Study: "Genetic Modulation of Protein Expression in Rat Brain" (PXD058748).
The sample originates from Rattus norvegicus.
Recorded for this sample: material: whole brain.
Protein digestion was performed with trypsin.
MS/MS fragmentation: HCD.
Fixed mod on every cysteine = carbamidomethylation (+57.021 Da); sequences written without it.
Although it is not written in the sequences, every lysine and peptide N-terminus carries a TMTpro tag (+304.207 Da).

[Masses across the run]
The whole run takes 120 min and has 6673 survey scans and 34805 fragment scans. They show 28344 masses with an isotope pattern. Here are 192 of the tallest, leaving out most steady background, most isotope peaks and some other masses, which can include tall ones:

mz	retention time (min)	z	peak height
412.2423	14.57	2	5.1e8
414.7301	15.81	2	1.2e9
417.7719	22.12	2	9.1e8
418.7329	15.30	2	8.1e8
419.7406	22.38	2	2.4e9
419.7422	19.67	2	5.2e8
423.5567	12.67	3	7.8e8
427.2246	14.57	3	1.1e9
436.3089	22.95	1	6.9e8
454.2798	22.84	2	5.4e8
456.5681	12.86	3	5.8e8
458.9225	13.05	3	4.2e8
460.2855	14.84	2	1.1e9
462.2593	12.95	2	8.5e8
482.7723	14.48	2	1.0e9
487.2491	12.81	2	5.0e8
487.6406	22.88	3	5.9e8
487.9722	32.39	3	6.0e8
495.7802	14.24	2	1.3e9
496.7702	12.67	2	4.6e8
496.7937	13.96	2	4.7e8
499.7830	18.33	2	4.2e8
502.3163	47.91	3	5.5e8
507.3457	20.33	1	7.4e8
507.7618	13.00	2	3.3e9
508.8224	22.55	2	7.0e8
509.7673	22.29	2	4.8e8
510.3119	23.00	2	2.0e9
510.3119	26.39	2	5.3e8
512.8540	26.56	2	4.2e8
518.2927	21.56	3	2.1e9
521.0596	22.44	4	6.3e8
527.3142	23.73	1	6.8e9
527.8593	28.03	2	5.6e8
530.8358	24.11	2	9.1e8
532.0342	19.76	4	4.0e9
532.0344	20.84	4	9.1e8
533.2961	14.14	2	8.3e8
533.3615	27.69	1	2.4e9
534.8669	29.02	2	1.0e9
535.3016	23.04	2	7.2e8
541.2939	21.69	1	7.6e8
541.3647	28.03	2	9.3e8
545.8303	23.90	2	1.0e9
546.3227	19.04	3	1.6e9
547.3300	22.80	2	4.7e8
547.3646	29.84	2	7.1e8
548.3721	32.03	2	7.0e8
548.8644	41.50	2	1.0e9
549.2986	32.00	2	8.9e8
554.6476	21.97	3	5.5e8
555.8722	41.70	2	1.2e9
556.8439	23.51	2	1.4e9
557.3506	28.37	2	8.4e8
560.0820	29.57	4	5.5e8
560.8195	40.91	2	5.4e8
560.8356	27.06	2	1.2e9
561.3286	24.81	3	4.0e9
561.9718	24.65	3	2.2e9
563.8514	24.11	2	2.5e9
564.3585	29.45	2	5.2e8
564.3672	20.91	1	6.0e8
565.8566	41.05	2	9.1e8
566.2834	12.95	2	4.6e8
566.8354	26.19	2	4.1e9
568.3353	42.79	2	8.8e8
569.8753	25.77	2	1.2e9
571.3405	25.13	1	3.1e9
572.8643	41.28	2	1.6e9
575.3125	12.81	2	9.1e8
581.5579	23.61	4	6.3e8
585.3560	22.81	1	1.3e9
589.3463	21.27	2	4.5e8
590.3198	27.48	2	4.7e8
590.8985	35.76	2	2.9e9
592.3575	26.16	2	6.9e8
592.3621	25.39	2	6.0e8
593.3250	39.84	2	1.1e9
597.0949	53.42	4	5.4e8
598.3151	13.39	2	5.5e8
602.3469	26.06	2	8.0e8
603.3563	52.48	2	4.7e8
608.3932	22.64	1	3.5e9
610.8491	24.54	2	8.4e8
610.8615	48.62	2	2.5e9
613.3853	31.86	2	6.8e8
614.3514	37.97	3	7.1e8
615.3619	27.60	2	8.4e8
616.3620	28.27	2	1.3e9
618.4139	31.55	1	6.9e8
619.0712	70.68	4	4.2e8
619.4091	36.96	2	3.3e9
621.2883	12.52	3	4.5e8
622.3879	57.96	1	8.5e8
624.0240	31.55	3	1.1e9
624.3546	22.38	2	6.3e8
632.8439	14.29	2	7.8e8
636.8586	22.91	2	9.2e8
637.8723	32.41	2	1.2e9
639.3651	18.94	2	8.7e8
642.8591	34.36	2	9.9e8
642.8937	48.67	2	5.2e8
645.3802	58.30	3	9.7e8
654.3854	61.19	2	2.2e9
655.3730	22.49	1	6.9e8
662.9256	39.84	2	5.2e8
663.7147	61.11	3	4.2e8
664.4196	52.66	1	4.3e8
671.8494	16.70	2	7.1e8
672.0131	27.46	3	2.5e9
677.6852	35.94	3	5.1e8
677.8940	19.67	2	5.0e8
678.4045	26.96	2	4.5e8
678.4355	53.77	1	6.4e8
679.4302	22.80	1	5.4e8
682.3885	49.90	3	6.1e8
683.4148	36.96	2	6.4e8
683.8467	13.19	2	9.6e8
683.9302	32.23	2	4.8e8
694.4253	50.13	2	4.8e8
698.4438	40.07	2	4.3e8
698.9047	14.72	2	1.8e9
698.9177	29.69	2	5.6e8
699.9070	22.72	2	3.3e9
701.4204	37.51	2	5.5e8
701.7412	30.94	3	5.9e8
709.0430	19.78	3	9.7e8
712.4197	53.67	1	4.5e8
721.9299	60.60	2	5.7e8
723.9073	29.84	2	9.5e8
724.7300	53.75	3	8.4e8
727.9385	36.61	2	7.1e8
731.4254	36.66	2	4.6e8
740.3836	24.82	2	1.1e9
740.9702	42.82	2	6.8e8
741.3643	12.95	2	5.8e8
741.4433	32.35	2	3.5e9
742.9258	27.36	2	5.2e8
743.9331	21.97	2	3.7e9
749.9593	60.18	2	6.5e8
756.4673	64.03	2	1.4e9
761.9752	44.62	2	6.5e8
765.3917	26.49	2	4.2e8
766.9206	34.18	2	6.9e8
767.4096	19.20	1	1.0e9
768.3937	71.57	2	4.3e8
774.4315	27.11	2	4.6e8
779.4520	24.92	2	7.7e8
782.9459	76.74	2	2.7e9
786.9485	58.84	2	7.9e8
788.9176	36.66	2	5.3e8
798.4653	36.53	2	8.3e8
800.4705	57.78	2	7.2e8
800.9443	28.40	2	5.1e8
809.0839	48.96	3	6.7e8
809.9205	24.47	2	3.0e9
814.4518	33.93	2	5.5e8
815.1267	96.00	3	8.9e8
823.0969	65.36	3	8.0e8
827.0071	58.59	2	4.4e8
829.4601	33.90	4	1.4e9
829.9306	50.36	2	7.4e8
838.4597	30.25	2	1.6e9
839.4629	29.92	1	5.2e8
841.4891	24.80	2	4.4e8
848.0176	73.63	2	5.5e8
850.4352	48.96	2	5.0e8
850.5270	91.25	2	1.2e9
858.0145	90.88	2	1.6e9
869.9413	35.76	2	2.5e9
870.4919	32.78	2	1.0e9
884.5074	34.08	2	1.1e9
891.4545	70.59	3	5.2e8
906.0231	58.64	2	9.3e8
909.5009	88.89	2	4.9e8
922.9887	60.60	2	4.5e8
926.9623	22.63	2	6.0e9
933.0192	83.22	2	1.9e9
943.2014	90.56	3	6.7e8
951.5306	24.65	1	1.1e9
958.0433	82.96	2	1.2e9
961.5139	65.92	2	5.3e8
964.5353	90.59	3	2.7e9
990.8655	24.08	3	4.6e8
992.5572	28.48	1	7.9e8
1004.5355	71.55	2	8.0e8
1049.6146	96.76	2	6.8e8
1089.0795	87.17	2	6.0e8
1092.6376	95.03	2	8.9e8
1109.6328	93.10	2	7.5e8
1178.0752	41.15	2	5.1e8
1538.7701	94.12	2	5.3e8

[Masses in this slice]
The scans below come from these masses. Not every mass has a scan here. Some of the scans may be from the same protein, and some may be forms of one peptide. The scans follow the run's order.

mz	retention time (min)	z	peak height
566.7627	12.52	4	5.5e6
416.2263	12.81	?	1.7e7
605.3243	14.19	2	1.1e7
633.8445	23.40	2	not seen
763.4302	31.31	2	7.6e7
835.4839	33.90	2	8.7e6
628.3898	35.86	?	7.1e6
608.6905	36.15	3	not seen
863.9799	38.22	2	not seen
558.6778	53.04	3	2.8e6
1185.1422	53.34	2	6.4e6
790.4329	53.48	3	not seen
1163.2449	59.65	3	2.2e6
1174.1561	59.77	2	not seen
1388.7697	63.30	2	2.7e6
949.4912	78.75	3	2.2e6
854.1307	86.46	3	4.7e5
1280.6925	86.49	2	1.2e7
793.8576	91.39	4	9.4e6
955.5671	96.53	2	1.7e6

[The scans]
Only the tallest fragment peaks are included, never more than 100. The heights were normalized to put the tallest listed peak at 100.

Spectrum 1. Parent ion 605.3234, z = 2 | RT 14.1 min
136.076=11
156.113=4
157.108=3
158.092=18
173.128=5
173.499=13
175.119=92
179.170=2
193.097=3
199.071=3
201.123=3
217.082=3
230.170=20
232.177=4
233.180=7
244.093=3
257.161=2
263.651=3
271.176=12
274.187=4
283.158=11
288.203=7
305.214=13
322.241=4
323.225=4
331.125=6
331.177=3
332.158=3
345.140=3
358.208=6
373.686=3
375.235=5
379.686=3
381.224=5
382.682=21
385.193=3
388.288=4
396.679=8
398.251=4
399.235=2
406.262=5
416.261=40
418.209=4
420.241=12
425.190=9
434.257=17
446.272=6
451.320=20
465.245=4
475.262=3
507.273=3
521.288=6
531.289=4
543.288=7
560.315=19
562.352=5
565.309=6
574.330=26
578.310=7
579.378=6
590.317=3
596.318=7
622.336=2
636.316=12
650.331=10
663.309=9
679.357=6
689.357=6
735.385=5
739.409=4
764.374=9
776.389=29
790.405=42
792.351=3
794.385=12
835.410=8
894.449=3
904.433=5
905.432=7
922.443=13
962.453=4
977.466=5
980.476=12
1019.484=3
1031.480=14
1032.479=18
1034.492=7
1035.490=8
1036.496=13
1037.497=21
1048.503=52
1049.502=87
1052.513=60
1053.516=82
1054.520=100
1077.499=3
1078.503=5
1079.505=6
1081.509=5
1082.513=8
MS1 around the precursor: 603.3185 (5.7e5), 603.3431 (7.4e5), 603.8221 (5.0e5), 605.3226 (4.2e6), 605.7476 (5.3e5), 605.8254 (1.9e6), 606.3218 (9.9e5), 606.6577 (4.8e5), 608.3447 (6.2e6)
Assignments:
175.12 → y1
776.39 → y7
560.32 → y5
158.09 → y1-NH3
434.26 → b1
922.44 → b6
305.21 → whole tag
271.18 → y2-NH3
650.33 → b3
764.37 → b4
835.41 → b5
543.29 → y5-NH3
288.20 → y2
596.32 → prec-H2O++
446.27 → y4
521.29 → b2
331.13 → internal SEN
358.21 → y3-NH3
689.36 → y6
375.24 → y3
904.43 → b6-H2O
406.26 → a1
894.45 → a6
157.11 → y1-H2O
622.34 → a3
Top hit: ESENASLR
ID confidence: 0.99

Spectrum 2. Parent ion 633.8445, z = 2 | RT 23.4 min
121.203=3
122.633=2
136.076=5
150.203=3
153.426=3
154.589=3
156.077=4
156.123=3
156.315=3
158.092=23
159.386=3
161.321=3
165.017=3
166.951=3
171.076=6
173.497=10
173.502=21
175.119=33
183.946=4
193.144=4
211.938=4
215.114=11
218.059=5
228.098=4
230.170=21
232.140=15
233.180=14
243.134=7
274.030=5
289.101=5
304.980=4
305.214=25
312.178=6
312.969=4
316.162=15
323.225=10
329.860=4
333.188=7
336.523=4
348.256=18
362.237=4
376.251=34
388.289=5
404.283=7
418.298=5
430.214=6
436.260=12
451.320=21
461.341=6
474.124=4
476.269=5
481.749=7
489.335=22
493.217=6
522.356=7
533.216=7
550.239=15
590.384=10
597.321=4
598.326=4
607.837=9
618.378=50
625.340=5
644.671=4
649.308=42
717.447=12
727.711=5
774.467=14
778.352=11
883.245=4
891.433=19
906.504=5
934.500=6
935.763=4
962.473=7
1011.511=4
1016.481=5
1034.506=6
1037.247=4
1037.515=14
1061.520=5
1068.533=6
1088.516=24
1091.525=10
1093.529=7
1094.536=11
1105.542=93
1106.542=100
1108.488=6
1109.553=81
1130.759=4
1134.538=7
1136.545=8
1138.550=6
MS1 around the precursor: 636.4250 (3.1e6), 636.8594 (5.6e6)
Assignments:
618.38 → b3
649.31 → y6
376.25 → b1
175.12 → y1
305.21 → whole tag
158.09 → y1-NH3
489.34 → b2
891.43 → y8
348.26 → a1
550.24 → y5
232.14 → y2
316.16 → y3-NH3
774.47 → b5
717.45 → b4
215.11 → y2-NH3
778.35 → y7
590.38 → a3
533.22 → y5-NH3
333.19 → y3
493.22 → y4
461.34 → a2
934.50 → b6
906.50 → a6
Top hit: ALEVGCTGR
ID confidence: 0.99

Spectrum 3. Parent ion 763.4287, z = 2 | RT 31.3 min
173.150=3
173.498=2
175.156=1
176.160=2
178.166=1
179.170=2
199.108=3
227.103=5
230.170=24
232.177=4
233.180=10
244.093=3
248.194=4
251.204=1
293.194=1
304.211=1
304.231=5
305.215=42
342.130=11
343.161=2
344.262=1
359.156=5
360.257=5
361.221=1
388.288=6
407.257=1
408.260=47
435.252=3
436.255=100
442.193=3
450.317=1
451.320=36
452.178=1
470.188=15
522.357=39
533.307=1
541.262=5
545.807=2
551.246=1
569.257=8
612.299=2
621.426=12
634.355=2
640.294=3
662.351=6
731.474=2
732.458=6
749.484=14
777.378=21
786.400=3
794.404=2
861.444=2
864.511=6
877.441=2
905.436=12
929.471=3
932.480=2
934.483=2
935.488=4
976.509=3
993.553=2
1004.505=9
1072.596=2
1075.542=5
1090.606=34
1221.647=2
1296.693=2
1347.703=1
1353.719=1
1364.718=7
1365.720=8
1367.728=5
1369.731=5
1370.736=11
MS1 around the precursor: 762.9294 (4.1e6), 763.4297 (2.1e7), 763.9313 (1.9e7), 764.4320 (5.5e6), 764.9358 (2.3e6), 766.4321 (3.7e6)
Assignments:
436.26 → b1
408.26 → a1
305.22 → whole tag
522.36 → y2
451.32 → y1
1090.61 → y7
777.38 → b4
470.19 → internal PEDQ
749.48 → y4
621.43 → y3
905.44 → b5
342.13 → internal PED
1004.51 → b6
569.26 → internal PEDQV
732.46 → y4-NH3
864.51 → y5
662.35 → b3
227.10 → internal PE
1075.54 → b7
640.29 → internal PEDQVA
244.09 → internal DQ
976.51 → a6
199.11 → internal PE-CO
877.44 → a5
731.47 → y4-H2O
545.81 → y7++
343.16 → internal DQV
1072.60 → y7-H2O
993.55 → y6
634.36 → a3
533.31 → b2
Top hit: MPEDQVAK
ID confidence: 0.99

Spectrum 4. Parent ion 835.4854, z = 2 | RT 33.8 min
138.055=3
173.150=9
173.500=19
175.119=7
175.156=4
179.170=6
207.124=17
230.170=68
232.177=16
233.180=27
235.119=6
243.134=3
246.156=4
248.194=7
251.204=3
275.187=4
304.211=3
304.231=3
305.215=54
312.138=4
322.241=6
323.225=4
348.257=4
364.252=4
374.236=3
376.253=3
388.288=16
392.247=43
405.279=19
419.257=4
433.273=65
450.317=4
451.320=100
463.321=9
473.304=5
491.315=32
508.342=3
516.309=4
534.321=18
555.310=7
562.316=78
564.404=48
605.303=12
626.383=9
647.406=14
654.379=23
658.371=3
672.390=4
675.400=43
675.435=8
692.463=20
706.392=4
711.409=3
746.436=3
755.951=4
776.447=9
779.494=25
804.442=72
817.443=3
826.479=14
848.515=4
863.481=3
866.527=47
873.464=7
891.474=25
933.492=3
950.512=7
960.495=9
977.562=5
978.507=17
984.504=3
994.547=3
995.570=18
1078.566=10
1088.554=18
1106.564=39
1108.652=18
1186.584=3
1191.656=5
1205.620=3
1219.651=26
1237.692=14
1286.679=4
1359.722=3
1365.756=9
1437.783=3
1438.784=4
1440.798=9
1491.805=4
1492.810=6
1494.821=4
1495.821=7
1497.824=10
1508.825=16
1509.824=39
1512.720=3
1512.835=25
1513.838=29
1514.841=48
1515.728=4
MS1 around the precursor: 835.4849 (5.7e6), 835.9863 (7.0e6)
Assignments:
451.32 → y1
562.32 → b2
804.44 → b4
433.27 → b1
305.22 → whole tag
564.40 → y2
866.53 → y5
675.40 → b3
1106.56 → b7
1219.65 → b8
779.49 → y4
891.47 → b5
692.46 → y3
405.28 → a1
995.57 → y6
1088.55 → b7-H2O
1108.65 → y7
534.32 → a2
978.51 → b6
1237.69 → y8
647.41 → a3
826.48 → prec-H2O++
1078.57 → a7
776.45 → a4
960.50 → b6-H2O
675.44 → y3-NH3
950.51 → a6
873.46 → b5-H2O
1191.66 → a8
977.56 → y6-H2O
848.52 → y5-H2O
658.37 → b3-NH3
863.48 → a5
243.13 → internal EL
Top hit: QELESSQLK
ID confidence: 0.99

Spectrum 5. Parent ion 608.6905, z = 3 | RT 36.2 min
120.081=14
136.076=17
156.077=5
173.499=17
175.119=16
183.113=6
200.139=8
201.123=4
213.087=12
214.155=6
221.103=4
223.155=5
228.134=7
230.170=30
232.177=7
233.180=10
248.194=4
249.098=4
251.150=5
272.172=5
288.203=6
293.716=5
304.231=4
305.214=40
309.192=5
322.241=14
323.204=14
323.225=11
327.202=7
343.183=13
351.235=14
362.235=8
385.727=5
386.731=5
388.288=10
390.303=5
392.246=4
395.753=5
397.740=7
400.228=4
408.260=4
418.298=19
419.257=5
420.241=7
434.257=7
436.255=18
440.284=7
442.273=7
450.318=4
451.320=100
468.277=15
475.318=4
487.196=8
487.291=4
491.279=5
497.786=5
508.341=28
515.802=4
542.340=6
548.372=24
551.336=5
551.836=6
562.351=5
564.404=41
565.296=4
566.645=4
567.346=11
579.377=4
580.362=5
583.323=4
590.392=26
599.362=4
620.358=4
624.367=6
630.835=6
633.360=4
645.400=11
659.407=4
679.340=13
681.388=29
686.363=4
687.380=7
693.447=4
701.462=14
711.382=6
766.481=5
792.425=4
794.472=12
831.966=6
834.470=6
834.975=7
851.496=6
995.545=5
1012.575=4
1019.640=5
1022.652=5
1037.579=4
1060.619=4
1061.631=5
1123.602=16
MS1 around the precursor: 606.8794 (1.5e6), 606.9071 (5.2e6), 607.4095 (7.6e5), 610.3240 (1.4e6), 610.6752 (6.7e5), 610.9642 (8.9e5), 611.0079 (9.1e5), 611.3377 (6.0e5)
Assignments:
451.32 → y1
564.40 → y2
305.21 → whole tag
681.39 → b4
136.08 → imm Y
1123.60 → b9
468.28 → b1
701.46 → y3
351.24 → y3++
794.47 → b5
567.35 → b2
327.20 → internal VGGI
228.13 → internal GGI
440.28 → a1
687.38 → b11++
851.50 → b6
624.37 → b3
630.84 → b10++
766.48 → a5
995.55 → b8
620.36 → y10-H2O++
1012.58 → y7-H2O
487.29 → y6++
515.80 → y7++
Top hit: YVGGIGSGQHLK
ID confidence: 0.99

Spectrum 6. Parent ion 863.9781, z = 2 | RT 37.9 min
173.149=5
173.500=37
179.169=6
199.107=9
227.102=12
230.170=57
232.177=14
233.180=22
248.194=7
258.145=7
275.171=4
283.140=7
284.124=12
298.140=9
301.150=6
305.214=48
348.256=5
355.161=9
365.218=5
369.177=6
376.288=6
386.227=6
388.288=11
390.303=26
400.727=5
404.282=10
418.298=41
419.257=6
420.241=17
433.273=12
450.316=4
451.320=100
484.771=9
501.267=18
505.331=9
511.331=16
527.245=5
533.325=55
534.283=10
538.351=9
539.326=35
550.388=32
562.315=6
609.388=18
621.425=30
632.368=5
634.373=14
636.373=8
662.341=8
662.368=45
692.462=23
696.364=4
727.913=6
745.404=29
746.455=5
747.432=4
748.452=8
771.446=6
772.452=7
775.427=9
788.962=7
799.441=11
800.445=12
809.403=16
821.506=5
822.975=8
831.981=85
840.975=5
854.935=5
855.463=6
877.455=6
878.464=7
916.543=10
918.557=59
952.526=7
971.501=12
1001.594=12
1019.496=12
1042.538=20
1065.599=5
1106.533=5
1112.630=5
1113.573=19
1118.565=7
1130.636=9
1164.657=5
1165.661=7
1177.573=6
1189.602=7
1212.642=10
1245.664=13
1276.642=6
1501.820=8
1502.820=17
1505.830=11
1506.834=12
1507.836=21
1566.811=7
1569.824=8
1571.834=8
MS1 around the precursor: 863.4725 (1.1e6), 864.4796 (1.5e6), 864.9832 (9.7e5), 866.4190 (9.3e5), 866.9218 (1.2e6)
Assignments:
451.32 → y1
831.98 → prec-CH4SO++
918.56 → y6
533.33 → b2
305.21 → whole tag
662.37 → b3
418.30 → b1
550.39 → y2
621.43 → y3
745.40 → b4-CH4SO
390.30 → a1
692.46 → y4
1042.54 → b7-CH4SO
1113.57 → b8-CH4SO
809.40 → b4
634.37 → a3
1245.66 → y9-CH4SO
1001.59 → y7-CH4SO
971.50 → b6-CH4SO
1212.64 → b9-CH4SO
1130.64 → y8-CH4SO
505.33 → a2
298.14 → internal PEA
1177.57 → b8
1276.64 → b9
369.18 → internal PEAA
855.46 → prec-NH3++
1106.53 → b7
1065.60 → y7
821.51 → y5
Top hit: IDEM[Oxidation]PEAAVK
ID confidence: 0.99

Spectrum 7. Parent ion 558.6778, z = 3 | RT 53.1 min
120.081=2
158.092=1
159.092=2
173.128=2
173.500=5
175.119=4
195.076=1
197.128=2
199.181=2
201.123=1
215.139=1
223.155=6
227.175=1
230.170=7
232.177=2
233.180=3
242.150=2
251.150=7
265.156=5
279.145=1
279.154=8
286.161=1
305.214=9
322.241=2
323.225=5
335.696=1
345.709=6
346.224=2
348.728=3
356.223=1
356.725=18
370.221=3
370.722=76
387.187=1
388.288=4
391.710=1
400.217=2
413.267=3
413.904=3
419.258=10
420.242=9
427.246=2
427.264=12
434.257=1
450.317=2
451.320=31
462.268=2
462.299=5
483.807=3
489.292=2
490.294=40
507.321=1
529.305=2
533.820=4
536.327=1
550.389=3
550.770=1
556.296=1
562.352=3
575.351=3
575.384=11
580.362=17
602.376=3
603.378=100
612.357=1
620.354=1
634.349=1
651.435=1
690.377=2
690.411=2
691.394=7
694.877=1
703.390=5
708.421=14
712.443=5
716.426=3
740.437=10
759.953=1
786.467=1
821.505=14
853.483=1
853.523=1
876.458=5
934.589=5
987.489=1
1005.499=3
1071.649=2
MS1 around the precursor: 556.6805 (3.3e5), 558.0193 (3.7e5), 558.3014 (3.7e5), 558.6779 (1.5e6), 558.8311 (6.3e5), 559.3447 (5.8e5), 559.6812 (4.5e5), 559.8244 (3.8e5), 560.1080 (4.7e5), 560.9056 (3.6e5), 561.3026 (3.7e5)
Assignments:
603.38 → b3
370.72 → b4++
490.29 → b2
451.32 → y1
580.36 → y2
821.51 → y4
708.42 → y3
427.26 → b5++
575.38 → a3
419.26 → b1
740.44 → b4
305.21 → whole tag
691.39 → y3-NH3
251.15 → internal LH
223.16 → internal LH-CO
345.71 → y3-H2O++
712.44 → a4
934.59 → y5
462.30 → a2
562.35 → y2-H2O
483.81 → b6++
690.41 → y3-H2O
199.18 → internal LL-CO
1071.65 → y6
242.15 → internal LQ
612.36 → b8++
853.52 → b5
536.33 → y6++
227.18 → internal LL
Top hit: NALHLLQEK
ID confidence: 0.99

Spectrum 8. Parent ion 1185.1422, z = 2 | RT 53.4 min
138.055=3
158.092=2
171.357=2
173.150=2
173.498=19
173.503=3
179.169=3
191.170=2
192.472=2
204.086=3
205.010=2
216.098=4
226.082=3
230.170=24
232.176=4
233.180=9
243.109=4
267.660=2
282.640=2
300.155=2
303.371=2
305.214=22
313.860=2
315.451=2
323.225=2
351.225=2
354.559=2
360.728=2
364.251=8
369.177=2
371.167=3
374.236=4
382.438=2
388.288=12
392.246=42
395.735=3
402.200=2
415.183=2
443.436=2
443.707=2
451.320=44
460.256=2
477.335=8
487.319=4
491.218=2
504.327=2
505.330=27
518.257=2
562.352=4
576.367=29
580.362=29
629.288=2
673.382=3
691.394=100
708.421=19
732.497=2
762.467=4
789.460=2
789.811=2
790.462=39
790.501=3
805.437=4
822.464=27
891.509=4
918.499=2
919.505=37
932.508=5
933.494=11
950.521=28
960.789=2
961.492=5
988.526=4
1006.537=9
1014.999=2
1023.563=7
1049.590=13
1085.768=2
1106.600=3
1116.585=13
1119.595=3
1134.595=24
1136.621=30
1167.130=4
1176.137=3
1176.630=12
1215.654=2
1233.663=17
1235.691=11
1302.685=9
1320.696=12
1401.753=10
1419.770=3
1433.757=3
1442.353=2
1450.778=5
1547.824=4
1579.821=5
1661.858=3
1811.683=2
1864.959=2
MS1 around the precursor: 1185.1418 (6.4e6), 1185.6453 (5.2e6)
Assignments:
691.39 → b4
451.32 → y1
392.25 → b1
790.46 → b5
919.51 → b6
1136.62 → y7
576.37 → b3
580.36 → y2
950.52 → y5
505.33 → b2
822.46 → y4
1134.60 → b8
305.21 → whole tag
708.42 → y3
1233.66 → b9
1049.59 → y6
1116.59 → b8-H2O
1320.70 → b10
1176.63 → prec-NH3++
1235.69 → y8
933.49 → y5-NH3
1401.75 → b11-H2O
1006.54 → b7
1302.69 → b10-H2O
364.25 → a1
477.34 → a2
1450.78 → y10
932.51 → y5-H2O
1579.82 → y11
988.53 → b7-H2O
1547.82 → b12
243.11 → internal QN
216.10 → internal SQ
762.47 → a5
487.32 → b2-H2O
562.35 → y2-H2O
805.44 → y4-NH3
891.51 → a6
1419.77 → b11
371.17 → internal QNQ
1119.60 → y7-NH3
1176.14 → prec-H2O++
1106.60 → a8
1661.86 → b13
673.38 → b4-H2O
1433.76 → y10-NH3
300.16 → internal LAD
1864.96 → y14
402.20 → internal SQVS
1215.65 → b9-H2O
415.18 → internal ADVE
Top hit: SLADVESQVSVQNQEK
ID confidence: 0.99

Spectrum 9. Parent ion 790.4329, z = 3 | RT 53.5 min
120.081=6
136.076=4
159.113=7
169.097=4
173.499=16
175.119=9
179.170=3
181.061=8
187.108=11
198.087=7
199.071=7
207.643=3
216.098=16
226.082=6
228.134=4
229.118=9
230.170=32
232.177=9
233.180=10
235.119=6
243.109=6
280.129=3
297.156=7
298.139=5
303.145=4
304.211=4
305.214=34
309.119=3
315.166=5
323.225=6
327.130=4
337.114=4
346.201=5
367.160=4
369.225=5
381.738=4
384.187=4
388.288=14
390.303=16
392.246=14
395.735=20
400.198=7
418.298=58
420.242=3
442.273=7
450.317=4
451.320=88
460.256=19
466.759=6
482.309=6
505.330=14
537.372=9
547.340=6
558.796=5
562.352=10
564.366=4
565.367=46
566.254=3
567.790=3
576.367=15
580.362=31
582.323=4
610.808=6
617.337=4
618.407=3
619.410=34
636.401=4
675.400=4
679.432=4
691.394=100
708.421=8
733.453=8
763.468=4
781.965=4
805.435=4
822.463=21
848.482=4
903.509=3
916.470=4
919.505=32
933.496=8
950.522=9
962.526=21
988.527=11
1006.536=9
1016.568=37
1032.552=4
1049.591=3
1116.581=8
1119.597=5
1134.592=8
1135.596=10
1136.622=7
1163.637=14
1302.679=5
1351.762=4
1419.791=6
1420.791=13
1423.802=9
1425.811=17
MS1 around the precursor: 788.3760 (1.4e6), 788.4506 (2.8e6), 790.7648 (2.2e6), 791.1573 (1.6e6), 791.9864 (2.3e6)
The same neutral mass as scan 8, at another charge and at about the same time. Recurring here: that scan's b8, y1, y2, y3, y4, y5, y6 and y7.
Assignments:
691.39 → b4
451.32 → y1
305.21 → whole tag
919.51 → b6
580.36 → y2
822.46 → y4
576.37 → b3
392.25 → b1
505.33 → b2
988.53 → b7-H2O
562.35 → y2-H2O
1135.60 → b8 iso1
950.52 → y5
1006.54 → b7
708.42 → y3
933.50 → y5-NH3
1134.59 → b8
1116.58 → b8-H2O
297.16 → internal SQV-H2O
1136.62 → y7
466.76 → y5-H2O++
1302.68 → b10-H2O
315.17 → internal SQV
346.20 → y3-NH3++
1119.60 → y7-NH3
805.44 → y4-NH3
1049.59 → y6
Top hit: SLADVESQVSVQNQEK
ID confidence: 0.99

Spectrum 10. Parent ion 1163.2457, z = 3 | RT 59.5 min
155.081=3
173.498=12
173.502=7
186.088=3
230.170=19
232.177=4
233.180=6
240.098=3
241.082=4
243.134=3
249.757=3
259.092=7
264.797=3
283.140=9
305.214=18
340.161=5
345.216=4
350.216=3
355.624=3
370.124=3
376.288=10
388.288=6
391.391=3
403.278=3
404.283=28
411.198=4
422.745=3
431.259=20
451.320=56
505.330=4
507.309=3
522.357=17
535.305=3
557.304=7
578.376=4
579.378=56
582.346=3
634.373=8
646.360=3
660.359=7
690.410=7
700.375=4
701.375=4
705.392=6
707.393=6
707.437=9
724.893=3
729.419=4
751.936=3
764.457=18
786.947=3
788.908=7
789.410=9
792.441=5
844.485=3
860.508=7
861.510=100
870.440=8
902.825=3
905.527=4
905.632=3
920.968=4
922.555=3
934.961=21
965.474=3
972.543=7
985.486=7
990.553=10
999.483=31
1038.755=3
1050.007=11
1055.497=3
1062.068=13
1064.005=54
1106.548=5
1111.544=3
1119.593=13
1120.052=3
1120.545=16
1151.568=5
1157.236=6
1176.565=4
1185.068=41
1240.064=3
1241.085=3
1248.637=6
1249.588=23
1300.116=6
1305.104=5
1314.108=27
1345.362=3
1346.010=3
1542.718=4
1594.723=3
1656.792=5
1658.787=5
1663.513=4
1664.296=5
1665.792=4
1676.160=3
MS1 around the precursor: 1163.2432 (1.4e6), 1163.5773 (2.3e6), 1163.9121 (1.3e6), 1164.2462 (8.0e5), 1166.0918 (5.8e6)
Assignments:
861.51 → y6
451.32 → y1
579.38 → y3
1064.01 → b15++
1185.07 → b17++
999.48 → b14++
404.28 → b1
1314.11 → b19++
1249.59 → b18++
934.96 → b13++
431.26 → y6++
305.21 → whole tag
764.46 → y5
522.36 → y2
1120.55 → b16++
1119.59 → y8
990.55 → y7
376.29 → a1
283.14 → internal PGQ
789.41 → b11++ iso1
707.44 → y4
870.44 → b12++
634.37 → b3
259.09 → internal EE
660.36 → b9++
788.91 → b11++
972.54 → y7-H2O
690.41 → y4-NH3
1157.24 → prec-H2O+++
1248.64 → y9
792.44 → b5
340.16 → internal PGQG
1305.10 → b19-H2O++
905.53 → b6
1542.72 → y24++
505.33 → b2
1176.57 → b17-NH3++
241.08 → internal EE-H2O
411.20 → internal PGQGA
1111.54 → b16-H2O++
1055.50 → b15-NH3++
844.49 → y6-NH3
155.08 → internal PG
422.75 → y6-NH3++
186.09 → internal GQ
1241.09 → b18-NH3++
243.13 → internal EL
Top hit: VTEGTIREEQEYEEELEEEPGQGAK
ID confidence: 0.99

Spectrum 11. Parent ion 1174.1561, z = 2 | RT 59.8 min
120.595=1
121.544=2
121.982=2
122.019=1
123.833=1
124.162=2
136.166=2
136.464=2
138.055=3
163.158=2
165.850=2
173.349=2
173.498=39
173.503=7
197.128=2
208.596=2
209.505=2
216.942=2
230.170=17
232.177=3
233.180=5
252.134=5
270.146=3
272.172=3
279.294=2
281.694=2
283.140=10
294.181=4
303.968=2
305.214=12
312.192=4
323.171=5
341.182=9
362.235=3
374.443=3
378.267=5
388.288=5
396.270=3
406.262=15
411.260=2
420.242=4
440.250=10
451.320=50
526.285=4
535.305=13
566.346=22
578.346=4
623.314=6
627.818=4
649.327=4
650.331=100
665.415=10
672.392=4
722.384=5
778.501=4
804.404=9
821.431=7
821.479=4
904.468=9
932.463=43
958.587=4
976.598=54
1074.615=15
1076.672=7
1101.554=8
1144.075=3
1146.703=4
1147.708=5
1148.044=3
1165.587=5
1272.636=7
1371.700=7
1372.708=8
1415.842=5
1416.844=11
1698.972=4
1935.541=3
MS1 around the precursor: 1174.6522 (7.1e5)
Assignments:
650.33 → b3
976.60 → y6
451.32 → y1
932.46 → b6
566.35 → y2
406.26 → b1
535.31 → b2
305.21 → whole tag
283.14 → internal PGQ
440.25 → internal PATAV
665.42 → y3
904.47 → a6
341.18 → internal PATA
804.40 → b5
1372.71 → b11 iso1
1272.64 → b10
1371.70 → b11
1415.84 → y11
1147.71 → y8 iso1
252.13 → internal PAT-H2O
378.27 → a1
778.50 → y4
312.19 → internal PTL
1146.70 → y8
958.59 → y6-H2O
526.29 → internal PTLVD
294.18 → internal PTL-H2O
270.15 → internal PAT
197.13 → internal VP
411.26 → internal VPTL
Top hit: TEDPGQPATAVPTLVDK
ID confidence: 0.99

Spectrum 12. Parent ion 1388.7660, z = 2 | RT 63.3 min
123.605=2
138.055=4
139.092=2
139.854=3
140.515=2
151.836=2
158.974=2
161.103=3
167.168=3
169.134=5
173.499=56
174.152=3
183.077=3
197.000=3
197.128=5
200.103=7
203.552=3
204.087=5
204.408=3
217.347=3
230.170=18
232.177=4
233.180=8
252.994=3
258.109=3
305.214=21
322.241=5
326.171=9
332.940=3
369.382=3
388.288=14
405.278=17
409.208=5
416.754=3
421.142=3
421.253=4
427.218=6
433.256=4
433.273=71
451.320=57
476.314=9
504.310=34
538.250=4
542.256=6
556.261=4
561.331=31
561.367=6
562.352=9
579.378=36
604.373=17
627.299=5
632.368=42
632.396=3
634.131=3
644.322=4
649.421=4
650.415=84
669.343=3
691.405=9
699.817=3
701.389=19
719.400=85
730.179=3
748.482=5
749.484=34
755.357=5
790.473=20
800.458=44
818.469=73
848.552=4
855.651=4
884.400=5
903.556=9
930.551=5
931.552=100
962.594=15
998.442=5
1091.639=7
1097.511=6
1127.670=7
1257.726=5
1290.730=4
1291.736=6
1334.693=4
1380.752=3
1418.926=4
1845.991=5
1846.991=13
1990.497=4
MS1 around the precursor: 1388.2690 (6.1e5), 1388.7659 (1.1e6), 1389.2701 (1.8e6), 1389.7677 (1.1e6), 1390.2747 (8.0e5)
Assignments:
931.55 → b7
719.40 → b5
650.42 → y3
818.47 → b6
433.27 → b1
451.32 → y1
800.46 → b6-H2O
632.37 → b4
579.38 → y2
749.48 → y4
504.31 → b2
561.33 → b3
305.21 → whole tag
790.47 → a6
701.39 → b5-H2O
604.37 → a4
405.28 → a1
962.59 → y6
691.41 → a5
326.17 → internal PVE
476.31 → a2
562.35 → y2-NH3
903.56 → a7
1091.64 → y7
200.10 → internal AQ
1127.67 → b9
427.22 → internal PVET
561.37 → y2-H2O
197.13 → internal PV
169.13 → internal PV-CO
1845.99 → y14
627.30 → internal PVETEA
556.26 → internal PVETE
1290.73 → y9
848.55 → y5
258.11 → internal QE
Top hit: QAGASVLPVETEAQENVVAQK
ID confidence: 0.99

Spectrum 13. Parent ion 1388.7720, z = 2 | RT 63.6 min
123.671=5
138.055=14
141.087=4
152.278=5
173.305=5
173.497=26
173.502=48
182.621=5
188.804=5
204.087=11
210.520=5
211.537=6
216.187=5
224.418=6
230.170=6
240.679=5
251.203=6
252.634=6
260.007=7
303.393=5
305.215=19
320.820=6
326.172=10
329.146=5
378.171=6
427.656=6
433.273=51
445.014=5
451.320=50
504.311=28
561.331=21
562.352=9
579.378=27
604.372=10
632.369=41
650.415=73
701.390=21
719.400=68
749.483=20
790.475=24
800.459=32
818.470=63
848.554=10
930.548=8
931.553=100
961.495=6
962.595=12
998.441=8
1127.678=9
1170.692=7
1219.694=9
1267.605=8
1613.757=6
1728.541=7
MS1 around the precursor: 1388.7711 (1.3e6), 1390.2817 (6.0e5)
The same precursor as scan 12 and at about the same time. Recurring here: scan 12's b7, b9, y1, y2, y3, y4, y5 and y6.
Assignments:
931.55 → b7
650.42 → y3
719.40 → b5
818.47 → b6
433.27 → b1
451.32 → y1
632.37 → b4
800.46 → b6-H2O
504.31 → b2
579.38 → y2
790.48 → a6
561.33 → b3
701.39 → b5-H2O
749.48 → y4
305.22 → whole tag
962.60 → y6
848.55 → y5
604.37 → a4
326.17 → internal PVE
1219.69 → y8
1127.68 → b9
562.35 → y2-NH3
329.15 → internal EAQ
Top hit: QAGASVLPVETEAQENVVAQK
ID confidence: 0.99

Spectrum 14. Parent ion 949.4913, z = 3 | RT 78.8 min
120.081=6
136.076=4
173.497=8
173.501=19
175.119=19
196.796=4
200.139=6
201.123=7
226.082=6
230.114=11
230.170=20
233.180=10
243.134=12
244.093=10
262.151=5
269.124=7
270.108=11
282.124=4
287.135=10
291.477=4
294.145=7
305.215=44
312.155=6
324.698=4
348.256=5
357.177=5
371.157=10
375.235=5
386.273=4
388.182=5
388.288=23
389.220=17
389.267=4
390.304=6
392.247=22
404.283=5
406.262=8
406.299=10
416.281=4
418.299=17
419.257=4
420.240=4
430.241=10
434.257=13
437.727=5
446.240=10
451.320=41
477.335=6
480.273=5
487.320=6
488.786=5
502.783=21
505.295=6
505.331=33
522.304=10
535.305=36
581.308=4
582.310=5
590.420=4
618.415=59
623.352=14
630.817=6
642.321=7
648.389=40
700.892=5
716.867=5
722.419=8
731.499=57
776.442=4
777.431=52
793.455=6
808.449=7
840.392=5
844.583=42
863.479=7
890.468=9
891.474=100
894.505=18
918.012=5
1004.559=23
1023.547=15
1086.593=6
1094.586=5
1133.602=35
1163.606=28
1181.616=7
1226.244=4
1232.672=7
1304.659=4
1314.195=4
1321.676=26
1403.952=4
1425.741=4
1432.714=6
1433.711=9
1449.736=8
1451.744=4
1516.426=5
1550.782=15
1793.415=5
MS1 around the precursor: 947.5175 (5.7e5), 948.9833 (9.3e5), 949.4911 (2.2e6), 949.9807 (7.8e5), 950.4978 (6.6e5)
Assignments:
891.47 → b5
777.43 → b4
305.22 → whole tag
648.39 → b3
535.31 → b2
1133.60 → b7
1163.61 → y11-H2O
1321.68 → y13-CH4SO
1004.56 → b6
175.12 → y1
894.51 → y8
1550.78 → y15-CH4SO
1023.55 → y9
623.35 → y5
522.30 → y4
287.14 → internal TQG
722.42 → y6
406.26 → b1
1449.74 → y14-CH4SO
1232.67 → b8
1181.62 → y11
863.48 → a5
269.12 → internal TQG-H2O
793.46 → y7
120.08 → imm F
262.15 → y2
1094.59 → y10
357.18 → internal LEN
582.31 → y11-H2O++
375.24 → y3
Top hit: TELENIEVTQGM[Oxidation]SAETAVTFLSR
ID confidence: 0.90

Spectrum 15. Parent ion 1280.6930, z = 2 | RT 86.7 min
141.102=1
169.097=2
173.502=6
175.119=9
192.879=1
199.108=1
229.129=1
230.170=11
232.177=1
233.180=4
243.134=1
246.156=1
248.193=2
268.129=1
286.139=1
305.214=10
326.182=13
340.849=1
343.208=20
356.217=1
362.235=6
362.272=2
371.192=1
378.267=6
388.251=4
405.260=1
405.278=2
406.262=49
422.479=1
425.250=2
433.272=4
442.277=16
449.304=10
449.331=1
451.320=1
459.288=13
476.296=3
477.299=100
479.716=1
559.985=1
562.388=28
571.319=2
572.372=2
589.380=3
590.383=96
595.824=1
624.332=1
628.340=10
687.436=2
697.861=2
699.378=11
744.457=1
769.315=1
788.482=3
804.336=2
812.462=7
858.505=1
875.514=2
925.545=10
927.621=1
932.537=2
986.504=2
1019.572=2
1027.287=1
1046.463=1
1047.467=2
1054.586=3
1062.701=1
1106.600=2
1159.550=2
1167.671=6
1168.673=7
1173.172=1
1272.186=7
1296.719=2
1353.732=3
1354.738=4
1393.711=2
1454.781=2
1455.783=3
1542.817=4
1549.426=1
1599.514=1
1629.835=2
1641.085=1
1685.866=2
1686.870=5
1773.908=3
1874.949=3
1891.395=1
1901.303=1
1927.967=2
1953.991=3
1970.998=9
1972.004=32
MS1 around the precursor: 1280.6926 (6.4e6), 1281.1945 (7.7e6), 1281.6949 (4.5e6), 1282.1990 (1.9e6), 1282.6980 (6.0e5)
Assignments:
477.30 → b2
590.38 → b3
406.26 → b1
562.39 → a3
343.21 → y3
442.28 → y4
459.29 → b2-H2O
326.18 → y3-NH3
699.38 → y7
449.30 → a2
925.55 → y9
305.21 → whole tag
628.34 → y6
1971.00 → y20
175.12 → y1
1272.19 → prec-NH3++
1168.67 → y11 iso1
812.46 → y8
1167.67 → y11
378.27 → a1
788.48 → b5
1054.59 → y10
1353.73 → y13
1019.57 → b8
1685.87 → y17
425.25 → y4-NH3
1393.71 → b12
571.32 → y5
687.44 → b4
572.37 → b3-H2O
1454.78 → y14
932.54 → b7
875.51 → b6
169.10 → internal PA
1296.72 → y12
1106.60 → b9
229.13 → y2-NH3
268.13 → internal PTS-H2O
356.22 → internal LEL
246.16 → y2
371.19 → internal LAGE
199.11 → internal PT
243.13 → internal EL
286.14 → internal PTS
141.10 → internal PA-CO
Top hit: TALPTSGSSTGELELLAGEVPAR
ID confidence: 0.99

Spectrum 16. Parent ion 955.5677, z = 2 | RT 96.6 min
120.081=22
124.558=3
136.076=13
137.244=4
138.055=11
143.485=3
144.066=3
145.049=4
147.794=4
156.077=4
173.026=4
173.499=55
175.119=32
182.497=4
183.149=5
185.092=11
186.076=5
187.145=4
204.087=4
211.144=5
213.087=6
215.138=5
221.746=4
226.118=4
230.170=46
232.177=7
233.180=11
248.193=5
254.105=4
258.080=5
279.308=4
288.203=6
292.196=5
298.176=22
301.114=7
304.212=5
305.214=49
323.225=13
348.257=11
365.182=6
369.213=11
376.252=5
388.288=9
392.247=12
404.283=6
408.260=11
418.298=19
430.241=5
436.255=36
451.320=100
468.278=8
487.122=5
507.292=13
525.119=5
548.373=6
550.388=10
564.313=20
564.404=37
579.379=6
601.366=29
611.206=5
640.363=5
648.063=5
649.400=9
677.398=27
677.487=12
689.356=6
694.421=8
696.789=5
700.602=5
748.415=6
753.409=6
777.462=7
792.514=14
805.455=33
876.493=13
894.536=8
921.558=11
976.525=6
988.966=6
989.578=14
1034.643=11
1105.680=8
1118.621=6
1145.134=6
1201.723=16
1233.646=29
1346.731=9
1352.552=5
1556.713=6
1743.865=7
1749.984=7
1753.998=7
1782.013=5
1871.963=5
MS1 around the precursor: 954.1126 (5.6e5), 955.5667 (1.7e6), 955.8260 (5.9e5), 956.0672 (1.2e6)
Assignments:
451.32 → y1
305.21 → whole tag
564.40 → y2
436.26 → b1
805.46 → b5
1233.65 → b9
677.40 → b4
564.31 → b3
792.51 → y4
989.58 → b7
876.49 → b6
507.29 → b2
677.49 → y3
408.26 → a1
921.56 → y5
1034.64 → y6
649.40 → a4
1346.73 → b10
1105.68 → y7
777.46 → a5
1118.62 → b8
Top hit: MAGLQALEDIIK
ID confidence: 0.99

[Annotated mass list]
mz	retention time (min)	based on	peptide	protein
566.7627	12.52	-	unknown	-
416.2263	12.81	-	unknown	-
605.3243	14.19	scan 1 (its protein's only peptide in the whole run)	ESENASLR	Lrrc45 (rests on one peptide)
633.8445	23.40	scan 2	ALEVGCTGR	Skic2
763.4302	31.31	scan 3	MPEDQVAK	Nfasc
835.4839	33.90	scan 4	QELESSQLK	Golgb1
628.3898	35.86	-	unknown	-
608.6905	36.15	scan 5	YVGGIGSGQHLK	Heatr5b
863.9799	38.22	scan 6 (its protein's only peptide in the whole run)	IDEM[Oxidation]PEAAVK	Hdgf (rests on one peptide)
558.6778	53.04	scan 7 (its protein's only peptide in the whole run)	NALHLLQEK	Stn1 (rests on one peptide)
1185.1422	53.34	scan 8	SLADVESQVSVQNQEK	Golgb1
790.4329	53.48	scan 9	SLADVESQVSVQNQEK	Golgb1
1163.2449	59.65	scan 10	VTEGTIREEQEYEEELEEEPGQGAK	Epb41l2
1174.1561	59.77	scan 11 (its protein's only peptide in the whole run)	TEDPGQPATAVPTLVDK	Wwc2 (rests on one peptide)
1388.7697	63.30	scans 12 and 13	QAGASVLPVETEAQENVVAQK	Epb41l2
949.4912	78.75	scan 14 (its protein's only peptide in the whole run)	TELENIEVTQGM[Oxidation]SAETAVTFLSR	Nbea (rests on one peptide)
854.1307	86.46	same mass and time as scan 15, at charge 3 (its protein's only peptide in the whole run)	TALPTSGSSTGELELLAGEVPAR	Epn1 (rests on one peptide)
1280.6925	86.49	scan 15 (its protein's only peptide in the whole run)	TALPTSGSSTGELELLAGEVPAR	Epn1 (rests on one peptide)
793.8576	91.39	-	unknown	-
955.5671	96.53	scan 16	MAGLQALEDIIK	Heatr5b

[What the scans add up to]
- Scans 4, 8 and 9: 2 peptides of Golgin B1 (Golgb1, G3V6A8). These scans cover residues 1350-1358 and 1497-1512 of its 3228 residues.
- Scans 5 and 16: 2 peptides of HEAT repeat containing 5B (Heatr5b, A0ABK0LGW6). These scans cover residues 930-941 and 1320-1331 of its 2078 residues.
- Scans 10, 12 and 13: 2 peptides of Erythrocyte membrane protein band 4.1-like 2 (Epb41l2, A0A0G2K162). These scans cover residues 805-829 and 845-865 of its 1048 residues.